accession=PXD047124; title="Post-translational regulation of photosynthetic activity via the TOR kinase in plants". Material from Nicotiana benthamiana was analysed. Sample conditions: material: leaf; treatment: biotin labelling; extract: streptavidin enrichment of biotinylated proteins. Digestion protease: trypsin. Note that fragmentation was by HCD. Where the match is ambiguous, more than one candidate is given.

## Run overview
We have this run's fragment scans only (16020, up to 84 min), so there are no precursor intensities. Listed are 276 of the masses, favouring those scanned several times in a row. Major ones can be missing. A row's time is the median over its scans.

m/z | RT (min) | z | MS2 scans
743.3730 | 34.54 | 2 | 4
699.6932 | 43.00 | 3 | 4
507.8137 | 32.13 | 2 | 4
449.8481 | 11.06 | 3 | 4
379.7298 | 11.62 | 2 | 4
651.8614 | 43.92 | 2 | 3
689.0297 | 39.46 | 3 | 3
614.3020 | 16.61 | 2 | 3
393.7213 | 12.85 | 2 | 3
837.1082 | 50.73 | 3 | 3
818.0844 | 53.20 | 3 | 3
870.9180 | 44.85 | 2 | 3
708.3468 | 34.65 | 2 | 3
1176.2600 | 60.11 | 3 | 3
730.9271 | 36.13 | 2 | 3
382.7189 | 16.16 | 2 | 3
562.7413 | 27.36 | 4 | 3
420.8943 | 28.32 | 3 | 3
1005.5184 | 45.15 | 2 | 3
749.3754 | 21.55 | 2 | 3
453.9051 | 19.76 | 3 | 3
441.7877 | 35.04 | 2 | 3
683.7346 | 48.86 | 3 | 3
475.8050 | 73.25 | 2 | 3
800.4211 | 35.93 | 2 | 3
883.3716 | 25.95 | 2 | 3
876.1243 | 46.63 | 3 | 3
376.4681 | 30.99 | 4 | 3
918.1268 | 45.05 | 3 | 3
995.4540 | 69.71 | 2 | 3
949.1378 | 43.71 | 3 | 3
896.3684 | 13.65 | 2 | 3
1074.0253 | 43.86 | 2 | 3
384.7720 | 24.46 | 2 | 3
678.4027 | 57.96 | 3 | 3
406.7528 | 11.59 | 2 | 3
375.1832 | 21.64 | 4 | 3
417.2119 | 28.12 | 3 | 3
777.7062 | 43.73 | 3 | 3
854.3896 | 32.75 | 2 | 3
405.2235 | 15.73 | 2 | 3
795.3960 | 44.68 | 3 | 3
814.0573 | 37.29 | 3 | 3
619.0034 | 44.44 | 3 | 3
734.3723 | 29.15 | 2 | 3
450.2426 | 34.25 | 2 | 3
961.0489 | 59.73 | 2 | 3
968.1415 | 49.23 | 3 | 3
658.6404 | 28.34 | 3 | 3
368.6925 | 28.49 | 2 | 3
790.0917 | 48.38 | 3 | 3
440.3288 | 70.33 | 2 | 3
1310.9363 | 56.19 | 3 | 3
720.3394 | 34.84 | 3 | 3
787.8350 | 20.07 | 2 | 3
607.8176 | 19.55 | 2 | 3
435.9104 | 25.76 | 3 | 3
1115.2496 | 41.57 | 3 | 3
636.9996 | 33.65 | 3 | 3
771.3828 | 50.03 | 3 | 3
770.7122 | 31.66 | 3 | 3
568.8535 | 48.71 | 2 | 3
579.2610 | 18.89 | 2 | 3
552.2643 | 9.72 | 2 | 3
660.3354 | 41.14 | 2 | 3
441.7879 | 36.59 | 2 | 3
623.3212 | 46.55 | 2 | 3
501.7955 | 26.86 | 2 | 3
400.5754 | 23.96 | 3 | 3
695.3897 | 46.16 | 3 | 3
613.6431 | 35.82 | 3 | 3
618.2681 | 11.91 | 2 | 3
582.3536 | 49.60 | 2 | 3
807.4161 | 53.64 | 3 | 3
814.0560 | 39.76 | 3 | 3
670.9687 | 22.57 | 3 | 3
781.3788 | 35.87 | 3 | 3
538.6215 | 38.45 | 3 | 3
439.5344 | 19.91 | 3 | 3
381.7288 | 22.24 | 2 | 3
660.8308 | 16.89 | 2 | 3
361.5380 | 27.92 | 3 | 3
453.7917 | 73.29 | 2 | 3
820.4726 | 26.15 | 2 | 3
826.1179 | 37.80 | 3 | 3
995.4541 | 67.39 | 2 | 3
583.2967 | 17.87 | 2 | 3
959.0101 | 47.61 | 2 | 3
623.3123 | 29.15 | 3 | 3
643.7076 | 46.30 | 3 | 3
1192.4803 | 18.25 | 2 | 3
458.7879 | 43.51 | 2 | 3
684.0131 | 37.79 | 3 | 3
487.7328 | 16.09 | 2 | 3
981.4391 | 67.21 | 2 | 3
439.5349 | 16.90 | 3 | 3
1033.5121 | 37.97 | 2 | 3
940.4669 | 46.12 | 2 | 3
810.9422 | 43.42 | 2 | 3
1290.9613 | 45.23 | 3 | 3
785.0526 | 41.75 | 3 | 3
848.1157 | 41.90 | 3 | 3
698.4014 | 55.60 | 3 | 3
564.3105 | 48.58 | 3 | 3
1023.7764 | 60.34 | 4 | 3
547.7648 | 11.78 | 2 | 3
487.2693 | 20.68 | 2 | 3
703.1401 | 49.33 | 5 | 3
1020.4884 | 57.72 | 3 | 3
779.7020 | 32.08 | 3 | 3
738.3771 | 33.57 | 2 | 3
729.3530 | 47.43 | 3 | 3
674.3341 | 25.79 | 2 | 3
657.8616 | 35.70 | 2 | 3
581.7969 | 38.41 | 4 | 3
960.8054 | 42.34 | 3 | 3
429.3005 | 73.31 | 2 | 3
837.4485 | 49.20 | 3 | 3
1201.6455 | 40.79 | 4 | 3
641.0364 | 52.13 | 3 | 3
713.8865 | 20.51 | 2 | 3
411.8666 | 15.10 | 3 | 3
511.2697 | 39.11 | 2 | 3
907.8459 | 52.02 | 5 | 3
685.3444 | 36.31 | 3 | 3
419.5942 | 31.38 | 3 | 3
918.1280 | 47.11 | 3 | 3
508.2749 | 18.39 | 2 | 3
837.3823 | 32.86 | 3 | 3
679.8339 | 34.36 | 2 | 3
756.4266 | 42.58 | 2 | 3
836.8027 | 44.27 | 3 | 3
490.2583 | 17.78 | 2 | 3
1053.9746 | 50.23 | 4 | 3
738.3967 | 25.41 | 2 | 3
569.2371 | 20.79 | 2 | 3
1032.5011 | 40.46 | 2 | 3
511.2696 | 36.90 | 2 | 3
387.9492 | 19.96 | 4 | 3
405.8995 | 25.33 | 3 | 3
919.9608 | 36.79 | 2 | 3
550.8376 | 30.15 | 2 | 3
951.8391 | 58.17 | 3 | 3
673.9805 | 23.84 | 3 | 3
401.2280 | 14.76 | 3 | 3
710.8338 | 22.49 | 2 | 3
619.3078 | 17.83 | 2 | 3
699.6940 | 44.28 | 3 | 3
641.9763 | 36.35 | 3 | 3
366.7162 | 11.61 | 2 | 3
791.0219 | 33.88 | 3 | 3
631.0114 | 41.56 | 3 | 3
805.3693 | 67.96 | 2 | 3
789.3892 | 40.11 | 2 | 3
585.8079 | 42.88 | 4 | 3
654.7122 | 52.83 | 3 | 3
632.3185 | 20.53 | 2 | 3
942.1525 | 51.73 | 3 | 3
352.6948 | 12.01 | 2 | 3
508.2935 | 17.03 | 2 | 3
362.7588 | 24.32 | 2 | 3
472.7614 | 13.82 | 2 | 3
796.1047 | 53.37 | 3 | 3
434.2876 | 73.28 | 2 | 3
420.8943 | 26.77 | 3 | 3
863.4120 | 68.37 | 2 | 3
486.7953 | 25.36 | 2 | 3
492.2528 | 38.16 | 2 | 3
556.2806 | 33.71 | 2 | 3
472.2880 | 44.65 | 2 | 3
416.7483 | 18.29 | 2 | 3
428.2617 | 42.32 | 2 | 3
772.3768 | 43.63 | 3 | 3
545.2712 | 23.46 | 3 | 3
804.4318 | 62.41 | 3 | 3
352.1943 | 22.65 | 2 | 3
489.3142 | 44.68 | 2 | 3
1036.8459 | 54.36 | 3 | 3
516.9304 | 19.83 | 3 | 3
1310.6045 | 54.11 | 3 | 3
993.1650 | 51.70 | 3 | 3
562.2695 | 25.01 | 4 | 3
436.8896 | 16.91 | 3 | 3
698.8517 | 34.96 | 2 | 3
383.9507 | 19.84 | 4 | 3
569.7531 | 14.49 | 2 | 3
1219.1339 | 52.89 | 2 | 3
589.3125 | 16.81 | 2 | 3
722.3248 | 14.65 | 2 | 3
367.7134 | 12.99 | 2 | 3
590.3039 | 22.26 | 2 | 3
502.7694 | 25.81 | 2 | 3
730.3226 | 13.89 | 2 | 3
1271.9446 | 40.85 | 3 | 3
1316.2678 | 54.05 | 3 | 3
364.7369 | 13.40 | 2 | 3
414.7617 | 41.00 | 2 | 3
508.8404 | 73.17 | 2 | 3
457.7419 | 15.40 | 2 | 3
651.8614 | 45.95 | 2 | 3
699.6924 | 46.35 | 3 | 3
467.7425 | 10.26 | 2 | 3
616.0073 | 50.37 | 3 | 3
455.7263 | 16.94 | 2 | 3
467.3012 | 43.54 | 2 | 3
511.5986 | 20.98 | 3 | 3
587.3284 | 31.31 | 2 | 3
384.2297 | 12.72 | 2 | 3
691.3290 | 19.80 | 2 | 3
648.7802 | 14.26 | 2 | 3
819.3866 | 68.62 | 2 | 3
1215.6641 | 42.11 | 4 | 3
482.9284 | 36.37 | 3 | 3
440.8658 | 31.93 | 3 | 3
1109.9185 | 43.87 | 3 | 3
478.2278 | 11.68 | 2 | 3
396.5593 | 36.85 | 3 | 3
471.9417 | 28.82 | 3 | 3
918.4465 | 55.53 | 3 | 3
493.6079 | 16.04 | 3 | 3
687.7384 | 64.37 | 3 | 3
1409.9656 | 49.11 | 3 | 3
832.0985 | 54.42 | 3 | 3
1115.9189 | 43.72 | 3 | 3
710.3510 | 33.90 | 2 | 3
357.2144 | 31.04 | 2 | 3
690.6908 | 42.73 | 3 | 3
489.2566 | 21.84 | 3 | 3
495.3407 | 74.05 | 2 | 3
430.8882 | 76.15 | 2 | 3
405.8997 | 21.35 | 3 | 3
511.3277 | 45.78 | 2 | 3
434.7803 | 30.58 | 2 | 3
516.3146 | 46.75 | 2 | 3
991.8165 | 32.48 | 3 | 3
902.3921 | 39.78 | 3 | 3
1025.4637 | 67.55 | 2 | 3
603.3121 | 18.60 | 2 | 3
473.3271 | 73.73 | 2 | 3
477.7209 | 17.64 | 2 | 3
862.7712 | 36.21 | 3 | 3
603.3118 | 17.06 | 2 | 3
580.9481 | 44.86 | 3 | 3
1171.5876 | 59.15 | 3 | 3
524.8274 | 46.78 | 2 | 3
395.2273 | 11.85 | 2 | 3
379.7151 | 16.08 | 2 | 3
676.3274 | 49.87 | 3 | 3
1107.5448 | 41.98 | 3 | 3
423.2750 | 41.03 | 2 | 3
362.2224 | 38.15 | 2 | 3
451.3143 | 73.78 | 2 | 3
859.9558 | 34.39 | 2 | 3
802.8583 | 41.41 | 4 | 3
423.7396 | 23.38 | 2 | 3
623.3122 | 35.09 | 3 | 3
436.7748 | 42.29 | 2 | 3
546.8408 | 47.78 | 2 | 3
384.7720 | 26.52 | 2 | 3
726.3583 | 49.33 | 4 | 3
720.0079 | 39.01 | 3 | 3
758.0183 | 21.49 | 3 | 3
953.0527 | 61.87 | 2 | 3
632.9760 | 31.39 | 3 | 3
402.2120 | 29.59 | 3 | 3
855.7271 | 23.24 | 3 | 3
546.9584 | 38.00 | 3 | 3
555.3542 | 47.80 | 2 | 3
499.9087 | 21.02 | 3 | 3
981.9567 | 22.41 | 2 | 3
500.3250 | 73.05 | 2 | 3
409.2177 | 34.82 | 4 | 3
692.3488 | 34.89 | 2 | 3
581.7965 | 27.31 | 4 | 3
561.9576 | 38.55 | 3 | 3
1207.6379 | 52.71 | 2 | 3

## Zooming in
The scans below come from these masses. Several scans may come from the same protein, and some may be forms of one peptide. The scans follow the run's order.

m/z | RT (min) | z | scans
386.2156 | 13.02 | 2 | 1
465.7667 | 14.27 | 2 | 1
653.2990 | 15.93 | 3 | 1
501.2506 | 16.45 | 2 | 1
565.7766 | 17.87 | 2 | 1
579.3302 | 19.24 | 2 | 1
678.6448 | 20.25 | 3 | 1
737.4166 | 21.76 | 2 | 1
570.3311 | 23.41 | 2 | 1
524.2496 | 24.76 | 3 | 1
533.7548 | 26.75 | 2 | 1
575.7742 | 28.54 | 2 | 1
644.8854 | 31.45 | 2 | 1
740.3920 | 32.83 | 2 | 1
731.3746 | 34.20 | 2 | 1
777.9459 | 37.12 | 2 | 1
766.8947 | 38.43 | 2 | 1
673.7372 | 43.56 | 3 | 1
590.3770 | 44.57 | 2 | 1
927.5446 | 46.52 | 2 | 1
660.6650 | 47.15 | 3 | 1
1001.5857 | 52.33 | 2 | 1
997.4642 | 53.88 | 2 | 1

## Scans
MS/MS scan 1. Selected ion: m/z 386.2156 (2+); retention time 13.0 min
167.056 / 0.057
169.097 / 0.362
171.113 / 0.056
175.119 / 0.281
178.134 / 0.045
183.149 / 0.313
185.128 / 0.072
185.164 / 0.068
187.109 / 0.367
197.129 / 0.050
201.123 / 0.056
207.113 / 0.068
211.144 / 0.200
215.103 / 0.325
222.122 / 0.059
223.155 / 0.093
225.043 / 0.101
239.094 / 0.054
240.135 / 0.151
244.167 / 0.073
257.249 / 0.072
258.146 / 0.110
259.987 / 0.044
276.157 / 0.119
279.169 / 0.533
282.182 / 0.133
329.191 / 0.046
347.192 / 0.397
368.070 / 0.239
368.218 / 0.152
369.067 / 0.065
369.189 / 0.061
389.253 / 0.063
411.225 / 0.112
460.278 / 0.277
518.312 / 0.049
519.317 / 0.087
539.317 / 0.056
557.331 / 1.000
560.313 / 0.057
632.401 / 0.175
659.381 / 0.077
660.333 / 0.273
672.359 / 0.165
Explained peaks: 276.157 is y2 | 347.192 is y3 | 460.278 is y4 | 557.331 is y5 | 279.169 is y5^2 | 672.359 is y6 | 215.103 is b2 | 258.146 is y2-18 | 539.317 is y5-18 | 187.109 is a2 | 183.149 is int PL-28 | 185.128 is int LA | 211.144 is int PL | 282.182 is int PLA | 411.225 is int PLAE
Peptide matches:
- VDPLAEK: very high, 98%
Protein: Reticulon-like protein (LOC104218233, A0A1U7VFY0, Nicotiana sylvestris)

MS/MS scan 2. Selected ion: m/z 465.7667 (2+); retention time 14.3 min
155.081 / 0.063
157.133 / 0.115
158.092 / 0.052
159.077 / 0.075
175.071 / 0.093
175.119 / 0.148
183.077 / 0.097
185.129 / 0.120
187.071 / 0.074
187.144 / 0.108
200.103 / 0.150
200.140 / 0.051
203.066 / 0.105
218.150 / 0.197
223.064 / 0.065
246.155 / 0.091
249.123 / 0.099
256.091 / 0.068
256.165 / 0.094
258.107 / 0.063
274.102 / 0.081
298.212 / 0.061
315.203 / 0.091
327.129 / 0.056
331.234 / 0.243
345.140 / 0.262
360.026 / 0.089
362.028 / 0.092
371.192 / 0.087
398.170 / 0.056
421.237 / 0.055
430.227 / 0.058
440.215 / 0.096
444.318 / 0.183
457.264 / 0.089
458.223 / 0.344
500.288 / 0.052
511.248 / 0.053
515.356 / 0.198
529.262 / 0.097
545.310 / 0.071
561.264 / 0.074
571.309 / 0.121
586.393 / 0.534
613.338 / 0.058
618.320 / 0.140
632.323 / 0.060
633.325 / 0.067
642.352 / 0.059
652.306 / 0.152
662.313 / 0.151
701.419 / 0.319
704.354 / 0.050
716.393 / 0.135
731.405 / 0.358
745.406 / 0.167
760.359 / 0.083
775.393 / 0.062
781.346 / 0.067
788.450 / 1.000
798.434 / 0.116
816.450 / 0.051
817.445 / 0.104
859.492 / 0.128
Explained peaks: 218.150 is y2 | 331.234 is y3 | 444.318 is y4 | 515.356 is y5 | 586.393 is y6 | 701.419 is y7 | 788.450 is y8 | 859.492 is y9 | 345.140 is b4 | 200.140 is y2-18 | 327.129 is b4-18 | 398.170 is b5-18 | 256.091 is int ASD-18 | 256.165 is int AAL | 258.107 is int DAA | 274.102 is int ASD | 298.212 is int ALI | 371.192 is int DAAL
Peptide matches:
- AASDAALIAK: very high, 99%
Protein: Mitochondrial import receptor subunit TOM9-2-like (LOC104247548, A0A1U7YFI1, Nicotiana sylvestris)
Probably mixed in: GVLTAEDAR (2+), giving 175.119 is y1 | 246.155 is y2 | 561.264 is y5 | 571.309 is b6 | 662.313 is y6 | 775.393 is y7

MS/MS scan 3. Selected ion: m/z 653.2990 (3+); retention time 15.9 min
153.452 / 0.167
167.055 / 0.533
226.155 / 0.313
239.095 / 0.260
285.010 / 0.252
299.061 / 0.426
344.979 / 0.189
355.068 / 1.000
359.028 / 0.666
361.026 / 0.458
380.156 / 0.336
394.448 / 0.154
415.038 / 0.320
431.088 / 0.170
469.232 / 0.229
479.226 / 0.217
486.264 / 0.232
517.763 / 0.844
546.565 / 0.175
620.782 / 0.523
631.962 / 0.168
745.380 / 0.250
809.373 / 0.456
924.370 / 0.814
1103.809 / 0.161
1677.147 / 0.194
Explained peaks: 809.373 is y7 | 469.232 is y8^2 | 517.763 is y9^2 | 380.156 is b3 | 479.226 is b4 | 924.370 is b8 | 631.962 is precursor-64^3
Peptide matches:
- [Acetyl]-AEHVENSDPKGESLM[Oxidation]EK: high, 90%
Protein: Reticulon-like protein (LOC104218233, A0A1U7VFY0, Nicotiana sylvestris)

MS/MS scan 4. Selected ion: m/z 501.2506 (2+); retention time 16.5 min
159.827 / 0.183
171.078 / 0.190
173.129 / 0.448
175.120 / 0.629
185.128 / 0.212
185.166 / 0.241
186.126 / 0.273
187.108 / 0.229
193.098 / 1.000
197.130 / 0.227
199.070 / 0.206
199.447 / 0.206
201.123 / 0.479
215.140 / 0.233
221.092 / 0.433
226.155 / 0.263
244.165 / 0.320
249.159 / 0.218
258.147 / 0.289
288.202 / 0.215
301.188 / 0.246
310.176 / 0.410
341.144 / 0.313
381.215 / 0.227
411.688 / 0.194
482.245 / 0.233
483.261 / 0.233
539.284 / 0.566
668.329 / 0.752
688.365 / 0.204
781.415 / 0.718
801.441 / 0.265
Explained peaks: 310.176 is y2 | 381.215 is y3 | 539.284 is y5 | 668.329 is y6 | 781.415 is y7 | 221.092 is b2 | 193.098 is a2
Peptide matches:
- GYIEGTAYK: very high, 99%
Protein: Apolipoprotein D-like (LOC104245323, A0A1U7YB92, Nicotiana sylvestris)

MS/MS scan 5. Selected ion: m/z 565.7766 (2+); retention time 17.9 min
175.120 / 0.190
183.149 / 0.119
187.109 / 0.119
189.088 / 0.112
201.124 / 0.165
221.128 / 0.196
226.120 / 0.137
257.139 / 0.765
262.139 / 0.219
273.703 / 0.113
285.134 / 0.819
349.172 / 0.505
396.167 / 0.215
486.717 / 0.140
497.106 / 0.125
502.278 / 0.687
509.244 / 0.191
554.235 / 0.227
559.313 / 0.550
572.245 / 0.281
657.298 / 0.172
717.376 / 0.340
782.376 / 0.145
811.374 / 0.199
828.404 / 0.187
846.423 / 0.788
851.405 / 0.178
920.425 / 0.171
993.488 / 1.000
Explained peaks: 262.139 is y2 | 349.172 is y3 | 559.313 is y5 | 717.376 is y7 | 846.423 is y8 | 993.488 is y9 | 285.134 is b2 | 572.245 is b5 | 782.376 is b7 | 828.404 is y8-18 | 396.167 is b3-18 | 554.235 is b5-18 | 851.405 is b8-18 | 257.139 is a2 | 201.124 is int LS
Peptide matches:
- HFEASPLSDK: very high, 99%
Protein: Long-chain-fatty-acid--CoA ligase (LOC104229500, A0A1U7WKG5, Nicotiana sylvestris)

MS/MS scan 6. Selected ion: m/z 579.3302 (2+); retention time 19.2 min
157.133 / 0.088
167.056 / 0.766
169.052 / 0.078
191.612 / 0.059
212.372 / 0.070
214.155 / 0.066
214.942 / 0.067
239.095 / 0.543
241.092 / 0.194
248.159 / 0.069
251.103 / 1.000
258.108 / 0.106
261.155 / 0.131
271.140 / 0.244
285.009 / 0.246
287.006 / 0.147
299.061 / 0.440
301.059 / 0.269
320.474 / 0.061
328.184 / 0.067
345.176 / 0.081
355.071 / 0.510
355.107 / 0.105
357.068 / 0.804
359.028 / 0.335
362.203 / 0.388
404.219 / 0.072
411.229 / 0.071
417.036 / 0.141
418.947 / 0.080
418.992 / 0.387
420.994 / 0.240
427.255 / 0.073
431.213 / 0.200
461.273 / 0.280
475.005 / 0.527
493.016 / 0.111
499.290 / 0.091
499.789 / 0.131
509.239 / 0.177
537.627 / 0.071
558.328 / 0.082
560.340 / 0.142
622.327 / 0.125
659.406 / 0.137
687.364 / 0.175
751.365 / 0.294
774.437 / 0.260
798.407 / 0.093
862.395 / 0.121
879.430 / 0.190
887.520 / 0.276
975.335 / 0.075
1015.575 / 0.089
Explained peaks: 261.155 is y2 | 362.203 is y3 | 461.273 is y4 | 560.340 is y5 | 659.406 is y6 | 774.437 is y7 | 887.520 is y8 | 1015.575 is y9 | 271.140 is b3 | 345.176 is y3-17 | 499.290 is y9-18^2
Peptide matches:
- AAQLDVVVTNK: very high, 99%
Protein: 60S ribosomal protein L32-1-like (LOC104222756, A0A1U7W147, Nicotiana sylvestris)

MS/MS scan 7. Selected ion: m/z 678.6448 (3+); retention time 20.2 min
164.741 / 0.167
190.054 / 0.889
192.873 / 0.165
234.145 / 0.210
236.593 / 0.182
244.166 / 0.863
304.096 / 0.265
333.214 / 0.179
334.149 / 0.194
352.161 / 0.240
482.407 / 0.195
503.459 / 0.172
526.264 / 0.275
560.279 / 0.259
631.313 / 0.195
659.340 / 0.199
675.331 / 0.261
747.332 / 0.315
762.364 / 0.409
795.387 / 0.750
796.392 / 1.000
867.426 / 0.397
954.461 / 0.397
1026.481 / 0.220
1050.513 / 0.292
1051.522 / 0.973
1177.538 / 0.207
Explained peaks: 244.166 is y2 | 675.331 is y7 | 762.364 is y8 | 1026.481 is y10 | 747.332 is b6
Peptide matches:
- KEDIC[Carbamidomethyl]TIM[Oxidation]YTSGTTGDPK with an M+1 precursor: high, 90%
Protein: Long-chain-fatty-acid--CoA ligase (LOC104229500, A0A1U7WKG5, Nicotiana sylvestris)

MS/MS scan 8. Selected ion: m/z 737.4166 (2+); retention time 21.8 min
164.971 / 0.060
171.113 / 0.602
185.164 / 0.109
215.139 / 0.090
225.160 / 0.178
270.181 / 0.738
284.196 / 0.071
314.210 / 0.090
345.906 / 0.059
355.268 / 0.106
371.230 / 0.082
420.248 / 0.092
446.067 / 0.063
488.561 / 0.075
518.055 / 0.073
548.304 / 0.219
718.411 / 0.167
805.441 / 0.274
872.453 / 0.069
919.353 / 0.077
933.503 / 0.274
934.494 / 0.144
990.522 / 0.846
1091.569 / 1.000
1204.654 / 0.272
Explained peaks: 420.248 is y4 | 548.304 is y6 | 718.411 is y8 | 805.441 is y9 | 933.503 is y11 | 990.522 is y12 | 1091.569 is y13 | 1204.654 is y14 | 171.113 is b2 | 270.181 is b3 | 215.139 is int IT | 284.196 is int AVI | 314.210 is int VIT | 371.230 is int VITG
Peptide matches:
- VAVITGGASGIGATTAK: very high, 99%
Protein: Secoisolariciresinol dehydrogenase-like (LOC104215400, A0A1U7V5P3, Nicotiana sylvestris)

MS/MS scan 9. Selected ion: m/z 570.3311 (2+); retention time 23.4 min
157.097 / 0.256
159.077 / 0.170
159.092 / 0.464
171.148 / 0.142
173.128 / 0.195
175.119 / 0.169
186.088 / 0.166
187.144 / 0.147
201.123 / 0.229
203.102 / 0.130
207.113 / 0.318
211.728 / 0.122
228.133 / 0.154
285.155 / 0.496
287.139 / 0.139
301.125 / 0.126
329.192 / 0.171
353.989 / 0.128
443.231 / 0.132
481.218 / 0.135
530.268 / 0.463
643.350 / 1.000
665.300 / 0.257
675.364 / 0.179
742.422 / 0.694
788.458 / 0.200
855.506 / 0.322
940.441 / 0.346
Explained peaks: 175.119 is y1 | 329.192 is y3 | 443.231 is y4 | 530.268 is y5 | 643.350 is y6 | 742.422 is y7 | 855.506 is y8 | 157.097 is b2 | 285.155 is b3 | 173.128 is int LS-28 | 201.123 is int LS | 228.133 is int VQ
Peptide matches:
- GVQLVLSNPGR: very high, 99%
Protein: Sulfate transporter 1.3-like (LOC104211123, A0A1U7UW61, Nicotiana sylvestris)

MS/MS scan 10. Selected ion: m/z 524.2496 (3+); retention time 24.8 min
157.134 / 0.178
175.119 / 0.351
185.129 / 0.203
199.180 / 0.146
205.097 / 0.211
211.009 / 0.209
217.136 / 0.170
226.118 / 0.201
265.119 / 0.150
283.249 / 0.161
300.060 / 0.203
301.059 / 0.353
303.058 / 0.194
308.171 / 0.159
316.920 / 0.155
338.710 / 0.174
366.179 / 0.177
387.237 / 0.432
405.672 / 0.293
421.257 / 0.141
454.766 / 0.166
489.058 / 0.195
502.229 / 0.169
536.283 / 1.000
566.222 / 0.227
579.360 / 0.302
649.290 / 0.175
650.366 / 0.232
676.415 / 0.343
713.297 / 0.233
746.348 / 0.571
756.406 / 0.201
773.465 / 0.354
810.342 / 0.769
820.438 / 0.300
Explained peaks: 175.119 is y1 | 566.222 is y4 | 713.297 is y5 | 810.342 is y6 | 405.672 is y6^2 | 308.171 is b3 | 421.257 is b4 | 536.283 is b5 | 502.229 is y4-64 | 649.290 is y5-64 | 746.348 is y6-64 | 366.179 is int HLD
Peptide matches:
- AVHLDPQPFDM[Oxidation]ER: very high, 99%
Protein: Long-chain-fatty-acid--CoA ligase (LOC104229500, A0A1U7WKG5, Nicotiana sylvestris)

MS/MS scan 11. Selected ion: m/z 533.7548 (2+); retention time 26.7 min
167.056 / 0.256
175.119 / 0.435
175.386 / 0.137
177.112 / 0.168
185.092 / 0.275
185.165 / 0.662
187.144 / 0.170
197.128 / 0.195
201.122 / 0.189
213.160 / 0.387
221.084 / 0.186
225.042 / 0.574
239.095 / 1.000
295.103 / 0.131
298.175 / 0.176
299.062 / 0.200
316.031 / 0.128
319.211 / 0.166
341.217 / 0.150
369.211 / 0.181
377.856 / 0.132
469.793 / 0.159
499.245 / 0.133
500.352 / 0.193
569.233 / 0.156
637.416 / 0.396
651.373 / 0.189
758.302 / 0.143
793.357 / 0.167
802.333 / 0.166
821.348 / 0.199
Explained peaks: none made
Peptide matches: none found

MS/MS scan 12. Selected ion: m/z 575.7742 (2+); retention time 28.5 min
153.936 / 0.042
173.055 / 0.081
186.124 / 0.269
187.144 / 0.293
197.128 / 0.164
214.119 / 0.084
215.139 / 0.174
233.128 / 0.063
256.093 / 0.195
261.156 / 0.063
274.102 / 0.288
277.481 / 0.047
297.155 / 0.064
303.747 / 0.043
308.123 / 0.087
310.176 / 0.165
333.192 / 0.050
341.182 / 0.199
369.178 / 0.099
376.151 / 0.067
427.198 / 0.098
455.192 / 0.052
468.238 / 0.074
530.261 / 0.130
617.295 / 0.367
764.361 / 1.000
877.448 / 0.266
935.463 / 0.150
Explained peaks: 310.176 is y2 | 530.261 is y4 | 617.295 is y5 | 764.361 is y6 | 877.448 is y7 | 173.055 is b2 | 274.102 is b3 | 256.093 is b3-18 | 369.178 is b4-18 | 187.144 is int TL-28 | 197.128 is int TL-18 | 215.139 is int TL | 308.123 is int SGY | 455.192 is int FSGY
Peptide matches:
- GDTLFSGYYK: very high, 99%
Protein: Long-chain-fatty-acid--CoA ligase (LOC104229500, A0A1U7WKG5, Nicotiana sylvestris)

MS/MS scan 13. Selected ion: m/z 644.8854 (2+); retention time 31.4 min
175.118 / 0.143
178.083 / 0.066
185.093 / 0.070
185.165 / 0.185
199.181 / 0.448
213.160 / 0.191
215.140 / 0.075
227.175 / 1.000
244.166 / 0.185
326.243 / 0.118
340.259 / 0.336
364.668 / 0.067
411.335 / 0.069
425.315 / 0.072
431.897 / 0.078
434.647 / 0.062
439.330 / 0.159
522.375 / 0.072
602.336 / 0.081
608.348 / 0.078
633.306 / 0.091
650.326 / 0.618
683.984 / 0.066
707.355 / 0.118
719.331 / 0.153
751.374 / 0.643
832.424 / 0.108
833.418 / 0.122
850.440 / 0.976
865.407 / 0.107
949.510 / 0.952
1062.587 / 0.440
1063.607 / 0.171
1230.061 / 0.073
Explained peaks: 175.118 is y1 | 650.326 is y5 | 751.374 is y6 | 850.440 is y7 | 949.510 is y8 | 1062.587 is y9 | 227.175 is b2 | 340.259 is b3 | 439.330 is b4 | 633.306 is y5-17 | 832.424 is y7-18 | 833.418 is y7-17 | 199.181 is a2 | 411.335 is a4 | 185.165 is int IV-28 | 213.160 is int IV | 326.243 is int LIV | 425.315 is int LIVV
Peptide matches:
- LLIVVTPTYNR: very high, 99%
Protein: Glycosyltransferases (LOC104226803, A0A1U7WIU0, Nicotiana sylvestris)

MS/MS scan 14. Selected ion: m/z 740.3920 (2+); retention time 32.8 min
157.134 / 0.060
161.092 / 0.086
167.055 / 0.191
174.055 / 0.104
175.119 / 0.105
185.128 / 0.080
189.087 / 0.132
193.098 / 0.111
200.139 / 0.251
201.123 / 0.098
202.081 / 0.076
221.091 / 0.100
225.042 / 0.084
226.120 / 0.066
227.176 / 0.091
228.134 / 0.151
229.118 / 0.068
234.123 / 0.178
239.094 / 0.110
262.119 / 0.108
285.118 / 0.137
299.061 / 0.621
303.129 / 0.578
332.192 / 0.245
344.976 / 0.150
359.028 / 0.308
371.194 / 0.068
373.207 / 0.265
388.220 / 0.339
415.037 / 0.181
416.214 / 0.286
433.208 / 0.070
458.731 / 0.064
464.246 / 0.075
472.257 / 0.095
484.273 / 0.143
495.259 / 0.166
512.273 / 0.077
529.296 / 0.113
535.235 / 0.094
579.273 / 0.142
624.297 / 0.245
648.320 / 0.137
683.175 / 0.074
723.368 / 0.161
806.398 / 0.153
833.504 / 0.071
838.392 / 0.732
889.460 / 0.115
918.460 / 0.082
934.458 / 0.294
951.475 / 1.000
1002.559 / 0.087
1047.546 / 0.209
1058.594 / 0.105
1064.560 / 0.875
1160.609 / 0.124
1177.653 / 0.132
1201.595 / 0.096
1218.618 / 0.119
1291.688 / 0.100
Explained peaks: 332.192 is y3 | 495.259 is y4 | 624.297 is y5 | 723.368 is y6 | 838.392 is y7 | 951.475 is y8 | 1064.560 is y9 | 1177.653 is y10 | 1291.688 is y11 | 189.087 is b2 | 303.129 is b3 | 416.214 is b4 | 529.296 is b5 | 200.139 is y2-18 | 201.123 is y2-17 | 934.458 is y8-17 | 1160.609 is y10-17 | 285.118 is b3-18 | 512.273 is b5-17 | 161.092 is a2 | 388.220 is a4 | 202.081 is int SN | 227.176 is int IL | 228.134 is int NI | 229.118 is int LD
Peptide matches:
- TSNILLDVEYNAK: very high, 99%
Protein: non-specific serine/threonine protein kinase (LOC104234007, A0A1U7XFS3, Nicotiana sylvestris)

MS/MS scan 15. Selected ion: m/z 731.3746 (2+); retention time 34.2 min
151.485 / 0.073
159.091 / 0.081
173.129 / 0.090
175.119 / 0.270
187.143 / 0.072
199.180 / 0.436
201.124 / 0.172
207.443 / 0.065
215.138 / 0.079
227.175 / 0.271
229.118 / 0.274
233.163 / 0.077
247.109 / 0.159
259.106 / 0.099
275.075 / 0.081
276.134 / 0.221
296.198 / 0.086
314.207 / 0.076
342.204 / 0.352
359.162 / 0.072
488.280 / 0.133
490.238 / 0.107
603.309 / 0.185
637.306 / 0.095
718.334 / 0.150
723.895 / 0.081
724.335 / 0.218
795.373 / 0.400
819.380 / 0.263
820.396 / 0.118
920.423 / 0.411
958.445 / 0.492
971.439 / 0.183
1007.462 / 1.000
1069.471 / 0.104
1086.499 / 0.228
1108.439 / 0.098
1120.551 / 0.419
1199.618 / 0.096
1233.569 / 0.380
Explained peaks: 175.119 is y1 | 488.280 is y4 | 603.309 is y5 | 718.334 is y6 | 819.380 is y7 | 920.423 is y8 | 1007.462 is y9 | 1120.551 is y10 | 229.118 is b2 | 342.204 is b3 | 201.124 is a2 | 314.207 is a3
Peptide matches:
- LDILSTTDDALER: very high, 99%
Protein: leucine--tRNA ligase (LOC107805395, A0A1S4B7I8, Nicotiana tabacum)
Probably mixed in: LIFQYASFNNSR (2+), giving 227.175 is b2 | 490.238 is y4 | 637.306 is y5 | 724.335 is y6 | 795.373 is y7 | 1086.499 is y9 | 1233.569 is y10

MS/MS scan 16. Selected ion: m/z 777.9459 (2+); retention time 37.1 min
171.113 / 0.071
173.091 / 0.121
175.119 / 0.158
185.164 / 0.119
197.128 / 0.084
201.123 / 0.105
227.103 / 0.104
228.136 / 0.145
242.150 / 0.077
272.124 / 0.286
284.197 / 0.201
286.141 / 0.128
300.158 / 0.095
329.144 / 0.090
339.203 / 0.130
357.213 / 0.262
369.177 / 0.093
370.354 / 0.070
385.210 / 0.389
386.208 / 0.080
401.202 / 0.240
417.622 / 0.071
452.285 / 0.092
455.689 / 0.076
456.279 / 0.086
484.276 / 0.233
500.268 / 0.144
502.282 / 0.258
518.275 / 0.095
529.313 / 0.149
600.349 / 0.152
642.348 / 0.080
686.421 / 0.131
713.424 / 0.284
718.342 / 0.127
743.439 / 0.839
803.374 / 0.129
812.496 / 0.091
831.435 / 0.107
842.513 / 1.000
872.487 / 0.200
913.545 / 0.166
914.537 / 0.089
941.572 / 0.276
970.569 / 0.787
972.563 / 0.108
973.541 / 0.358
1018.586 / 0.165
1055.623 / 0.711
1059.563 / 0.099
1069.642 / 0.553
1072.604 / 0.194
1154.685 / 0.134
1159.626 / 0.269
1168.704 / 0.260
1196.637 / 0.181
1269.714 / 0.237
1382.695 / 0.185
Explained peaks: 175.119 is y1 | 686.421 is y6 | 743.439 is y7 | 842.513 is y8 | 941.572 is y9 | 1055.623 is y10 | 1154.685 is y11 | 1269.714 is y12 | 173.091 is b2 | 401.202 is b4 | 500.268 is b5 | 329.144 is int DVN
Peptide matches:
- ATLDVNVVGPISLTR: very high, 99%
Protein: Dehydrogenase/reductase SDR family member 7 (LOC104238569, A0A1U7XNS1, Nicotiana sylvestris)

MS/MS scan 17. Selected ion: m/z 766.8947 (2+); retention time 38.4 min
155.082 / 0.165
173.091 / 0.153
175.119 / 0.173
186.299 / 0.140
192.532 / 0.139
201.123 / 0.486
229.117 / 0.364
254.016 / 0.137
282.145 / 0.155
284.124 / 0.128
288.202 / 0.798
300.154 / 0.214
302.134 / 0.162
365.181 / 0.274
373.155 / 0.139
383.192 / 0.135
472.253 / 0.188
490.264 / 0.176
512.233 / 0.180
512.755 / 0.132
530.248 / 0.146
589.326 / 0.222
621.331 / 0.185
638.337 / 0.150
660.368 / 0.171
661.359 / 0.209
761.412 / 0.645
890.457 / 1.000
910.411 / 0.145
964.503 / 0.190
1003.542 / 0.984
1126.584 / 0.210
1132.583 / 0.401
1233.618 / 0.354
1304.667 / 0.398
Explained peaks: 175.119 is y1 | 288.202 is y2 | 490.264 is y4 | 589.326 is y5 | 660.368 is y6 | 761.412 is y7 | 890.457 is y8 | 1003.542 is y9 | 1132.583 is y10 | 1233.618 is y11 | 1304.667 is y12 | 229.117 is b2 | 300.154 is b3 | 530.248 is b5 | 472.253 is y4-18 | 282.145 is b3-18 | 383.192 is b4-18 | 512.233 is b5-18 | 201.123 is a2 | 155.082 is int AT-18 | 173.091 is int AT | 284.124 is int ATE-18 | 302.134 is int ATE
Peptide matches:
- EVATEIETAVSDLR: very high, 99%
Protein: Heat shock 70 kDa protein, mitochondrial-like (LOC104220313, A0A1U7VNH8, Nicotiana sylvestris)

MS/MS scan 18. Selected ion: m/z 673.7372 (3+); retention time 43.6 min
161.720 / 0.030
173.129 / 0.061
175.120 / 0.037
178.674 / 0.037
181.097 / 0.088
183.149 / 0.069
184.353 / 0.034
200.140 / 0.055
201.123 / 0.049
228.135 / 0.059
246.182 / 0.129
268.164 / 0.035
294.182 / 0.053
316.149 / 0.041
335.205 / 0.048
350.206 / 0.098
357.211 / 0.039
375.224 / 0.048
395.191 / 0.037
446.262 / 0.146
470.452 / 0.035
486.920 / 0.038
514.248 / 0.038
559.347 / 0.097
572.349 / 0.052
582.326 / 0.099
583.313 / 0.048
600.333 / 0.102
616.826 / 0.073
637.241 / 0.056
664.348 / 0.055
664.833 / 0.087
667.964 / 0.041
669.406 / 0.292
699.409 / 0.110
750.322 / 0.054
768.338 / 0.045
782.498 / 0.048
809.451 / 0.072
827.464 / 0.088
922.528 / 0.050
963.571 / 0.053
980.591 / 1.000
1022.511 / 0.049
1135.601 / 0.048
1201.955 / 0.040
Explained peaks: 175.120 is y1 | 572.349 is y5 | 669.406 is y6 | 335.205 is y6^2 | 782.498 is y7 | 980.591 is y9 | 600.333 is b6 | 699.409 is b7 | 827.464 is b8 | 963.571 is y9-17 | 582.326 is b6-18 | 583.313 is b6-17 | 809.451 is b8-18 | 922.528 is b9-18 | 173.129 is int TV-28 | 200.140 is int VQ-28 | 201.123 is int TV | 228.135 is int VQ
Peptide matches:
- QTTVVAVQLVPTLPAINVR: high, 90%
Protein: CASP-like protein (LOC104249265, A0A1U7YPP5, Nicotiana sylvestris)

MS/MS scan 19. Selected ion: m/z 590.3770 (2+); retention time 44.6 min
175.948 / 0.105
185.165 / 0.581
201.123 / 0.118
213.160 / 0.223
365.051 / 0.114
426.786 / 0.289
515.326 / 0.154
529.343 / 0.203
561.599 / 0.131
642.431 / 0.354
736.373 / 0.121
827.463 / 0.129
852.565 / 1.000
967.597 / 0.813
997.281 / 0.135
Explained peaks: 529.343 is y4 | 642.431 is y5 | 852.565 is y7 | 426.786 is y7^2 | 967.597 is y8 | 213.160 is b2 | 185.165 is a2
Peptide matches:
- IVDPLLQILR: high, 90%
Protein: Uncharacterized protein LOC107816181 isoform X1 (LOC107816181, A0A1S4C8C3, Nicotiana tabacum)

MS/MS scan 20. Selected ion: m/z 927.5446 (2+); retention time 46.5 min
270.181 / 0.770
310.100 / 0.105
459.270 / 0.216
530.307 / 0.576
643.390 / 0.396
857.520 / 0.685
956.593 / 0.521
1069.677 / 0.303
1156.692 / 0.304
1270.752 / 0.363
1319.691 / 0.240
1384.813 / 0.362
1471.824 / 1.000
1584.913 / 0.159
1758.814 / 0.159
Explained peaks: 459.270 is y4 | 530.307 is y5 | 643.390 is y6 | 857.520 is y8 | 956.593 is y9 | 1069.677 is y10 | 1270.752 is y12 | 1471.824 is y14 | 1584.913 is y15 | 270.181 is b3
Peptide matches:
- GVLISNNSIVTLIAGVQR: very high, 99%
Protein: Long-chain-fatty-acid--CoA ligase (LOC104229500, A0A1U7WKG5, Nicotiana sylvestris)

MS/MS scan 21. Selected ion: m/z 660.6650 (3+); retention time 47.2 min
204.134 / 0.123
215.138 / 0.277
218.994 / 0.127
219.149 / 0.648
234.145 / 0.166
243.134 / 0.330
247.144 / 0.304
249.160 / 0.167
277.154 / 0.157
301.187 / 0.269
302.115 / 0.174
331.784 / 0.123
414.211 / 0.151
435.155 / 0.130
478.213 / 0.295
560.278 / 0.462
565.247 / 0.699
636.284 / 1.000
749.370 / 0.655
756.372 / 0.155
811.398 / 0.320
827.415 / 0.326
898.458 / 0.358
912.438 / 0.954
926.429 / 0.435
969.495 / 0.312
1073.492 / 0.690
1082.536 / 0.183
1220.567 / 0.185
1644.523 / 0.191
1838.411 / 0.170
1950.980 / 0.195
Explained peaks: 234.145 is y2 | 478.213 is y4 | 565.247 is y5 | 636.284 is y6 | 749.370 is y7 | 912.438 is y8 | 1082.536 is y10 | 243.134 is b2 | 756.372 is b7 | 827.415 is b8 | 898.458 is b9 | 969.495 is b10 | 215.138 is a2 | 249.160 is int YL-28 | 277.154 is int YL
Peptide matches:
- LEVEDVAAAAVYLASDESK: very high, 99%
Protein: Secoisolariciresinol dehydrogenase-like (LOC104215400, A0A1U7V5P3, Nicotiana sylvestris)
Probably mixed in: VFFDWSDYLK (2+), giving 247.144 is b2 | 811.398 is y6 | 926.429 is y7 | 1073.492 is y8 | 1220.567 is y9

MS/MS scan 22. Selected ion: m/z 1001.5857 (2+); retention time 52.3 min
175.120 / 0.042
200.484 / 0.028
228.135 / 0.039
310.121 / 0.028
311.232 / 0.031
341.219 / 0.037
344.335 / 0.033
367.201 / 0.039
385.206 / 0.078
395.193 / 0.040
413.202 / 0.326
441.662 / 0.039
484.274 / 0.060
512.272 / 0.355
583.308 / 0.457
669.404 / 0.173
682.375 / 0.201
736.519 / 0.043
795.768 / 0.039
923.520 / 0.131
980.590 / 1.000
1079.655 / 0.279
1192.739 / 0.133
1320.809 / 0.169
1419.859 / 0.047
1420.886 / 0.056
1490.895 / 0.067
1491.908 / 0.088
Compared with scan 18, this peptide measures about 17.03 Da lighter. Recurring here: scan 18's y1, y6 and y9. Shifted by that mass: that scan's b6 to 583.308, b7 to 682.375.
Explained peaks: 175.120 is y1 | 669.404 is y6 | 980.590 is y9 | 1079.655 is y10 | 1192.739 is y11 | 1320.809 is y12 | 1419.859 is y13 | 1490.895 is y14 | 413.202 is b4 | 512.272 is b5 | 583.308 is b6 | 682.375 is b7 | 923.520 is b9 | 395.193 is b4-18 | 385.206 is a4 | 484.274 is a5 | 228.135 is int VQ | 341.219 is int VQL | 1491.908 is y14 13C
Peptide matches:
- [Gln->pyro-Glu]-QTTVVAVQLVPTLPAINVR: very high, 99%
Protein: CASP-like protein (LOC104249265, A0A1U7YPP5, Nicotiana sylvestris)

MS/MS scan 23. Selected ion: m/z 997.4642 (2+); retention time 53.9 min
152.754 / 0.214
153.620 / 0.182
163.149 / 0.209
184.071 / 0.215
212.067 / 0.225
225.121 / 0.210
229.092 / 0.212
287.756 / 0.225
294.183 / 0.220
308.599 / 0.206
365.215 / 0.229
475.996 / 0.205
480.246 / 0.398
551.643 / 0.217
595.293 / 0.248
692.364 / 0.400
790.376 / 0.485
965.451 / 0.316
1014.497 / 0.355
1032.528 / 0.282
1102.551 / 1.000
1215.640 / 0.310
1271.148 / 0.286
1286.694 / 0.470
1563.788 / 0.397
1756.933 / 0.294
Explained peaks: 294.183 is y2 | 365.215 is y3 | 480.246 is y4 | 790.376 is y6 | 1102.551 is y9 | 1215.640 is y10 | 1286.694 is y11 | 1563.788 is y14 | 229.092 is b2 | 1014.497 is y8-17 | 212.067 is b2-17
Peptide matches:
- NNDSGGYAIAQIFYDAFK: very high, 99%
Protein: Amino-acid permease BAT1 homolog isoform X1 (LOC104234830, A0A1U7XII6, Nicotiana sylvestris)

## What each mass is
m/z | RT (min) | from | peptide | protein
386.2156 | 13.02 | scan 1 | VDPLAEK | Reticulon-like protein (A0A1U7VFY0)
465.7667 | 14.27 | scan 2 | AASDAALIAK | Mitochondrial import receptor subunit TOM9-2-like (A0A1U7YFI1)
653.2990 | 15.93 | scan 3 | [Acetyl]-AEHVENSDPKGESLM[Oxidation]EK | Reticulon-like protein (A0A1U7VFY0)
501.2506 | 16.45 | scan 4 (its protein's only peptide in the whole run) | GYIEGTAYK | Apolipoprotein D-like (A0A1U7YB92) (rests on one peptide)
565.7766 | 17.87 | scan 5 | HFEASPLSDK | Long-chain-fatty-acid--CoA ligase (A0A1U7WKG5)
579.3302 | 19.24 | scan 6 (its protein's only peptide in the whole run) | AAQLDVVVTNK | 60S ribosomal protein L32-1-like (A0A1U7W147) (rests on one peptide)
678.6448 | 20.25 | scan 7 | KEDIC[Carbamidomethyl]TIM[Oxidation]YTSGTTGDPK with an M+1 precursor | Long-chain-fatty-acid--CoA ligase (A0A1U7WKG5)
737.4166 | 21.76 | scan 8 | VAVITGGASGIGATTAK | Secoisolariciresinol dehydrogenase-like (A0A1U7V5P3)
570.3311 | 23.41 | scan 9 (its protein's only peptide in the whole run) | GVQLVLSNPGR | Sulfate transporter 1.3-like (A0A1U7UW61) (rests on one peptide)
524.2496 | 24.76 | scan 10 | AVHLDPQPFDM[Oxidation]ER | Long-chain-fatty-acid--CoA ligase (A0A1U7WKG5)
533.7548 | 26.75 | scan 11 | no label | -
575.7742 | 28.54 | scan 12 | GDTLFSGYYK | Long-chain-fatty-acid--CoA ligase (A0A1U7WKG5)
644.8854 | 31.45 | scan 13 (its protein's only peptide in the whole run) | LLIVVTPTYNR | Glycosyltransferases (A0A1U7WIU0) (rests on one peptide)
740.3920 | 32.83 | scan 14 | TSNILLDVEYNAK | non-specific serine/threonine protein kinase (A0A1U7XFS3)
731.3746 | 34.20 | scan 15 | LDILSTTDDALER | leucine--tRNA ligase (A0A1S4B7I8)
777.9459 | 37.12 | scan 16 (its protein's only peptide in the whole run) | ATLDVNVVGPISLTR | Dehydrogenase/reductase SDR family member 7 (A0A1U7XNS1) (rests on one peptide)
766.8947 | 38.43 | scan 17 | EVATEIETAVSDLR | Heat shock 70 kDa protein, mitochondrial-like (A0A1U7VNH8)
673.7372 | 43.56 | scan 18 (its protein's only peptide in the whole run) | QTTVVAVQLVPTLPAINVR | CASP-like protein (A0A1U7YPP5) (rests on one peptide)
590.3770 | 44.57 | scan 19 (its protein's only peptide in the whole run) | IVDPLLQILR | Uncharacterized protein LOC107816181 isoform X1 (A0A1S4C8C3) (rests on one peptide)
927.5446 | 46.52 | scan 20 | GVLISNNSIVTLIAGVQR | Long-chain-fatty-acid--CoA ligase (A0A1U7WKG5)
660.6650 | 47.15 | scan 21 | LEVEDVAAAAVYLASDESK | Secoisolariciresinol dehydrogenase-like (A0A1U7V5P3)
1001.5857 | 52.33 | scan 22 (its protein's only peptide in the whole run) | [Gln->pyro-Glu]-QTTVVAVQLVPTLPAINVR | CASP-like protein (A0A1U7YPP5) (rests on one peptide)
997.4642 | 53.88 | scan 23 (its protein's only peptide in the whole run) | NNDSGGYAIAQIFYDAFK | Amino-acid permease BAT1 homolog isoform X1 (A0A1U7XII6) (rests on one peptide)

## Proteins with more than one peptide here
- Scans 1 and 3: 2 peptides of Reticulon-like protein (LOC104218233, A0A1U7VFY0, Nicotiana sylvestris). These scans cover residues 2-18 and 229-235 of its 266 residues.
- Scans 5, 7, 10, 12 and 20: 5 peptides of Long-chain-fatty-acid--CoA ligase (LOC104229500, A0A1U7WKG5, Nicotiana sylvestris). These scans cover residues 221-256, 364-373, 474-483 and 616-628 of its 657 residues.
- Scans 8 and 21: 2 peptides of Secoisolariciresinol dehydrogenase-like (LOC104215400, A0A1U7V5P3, Nicotiana sylvestris). These scans cover residues 19-35 and 231-249 of its 280 residues.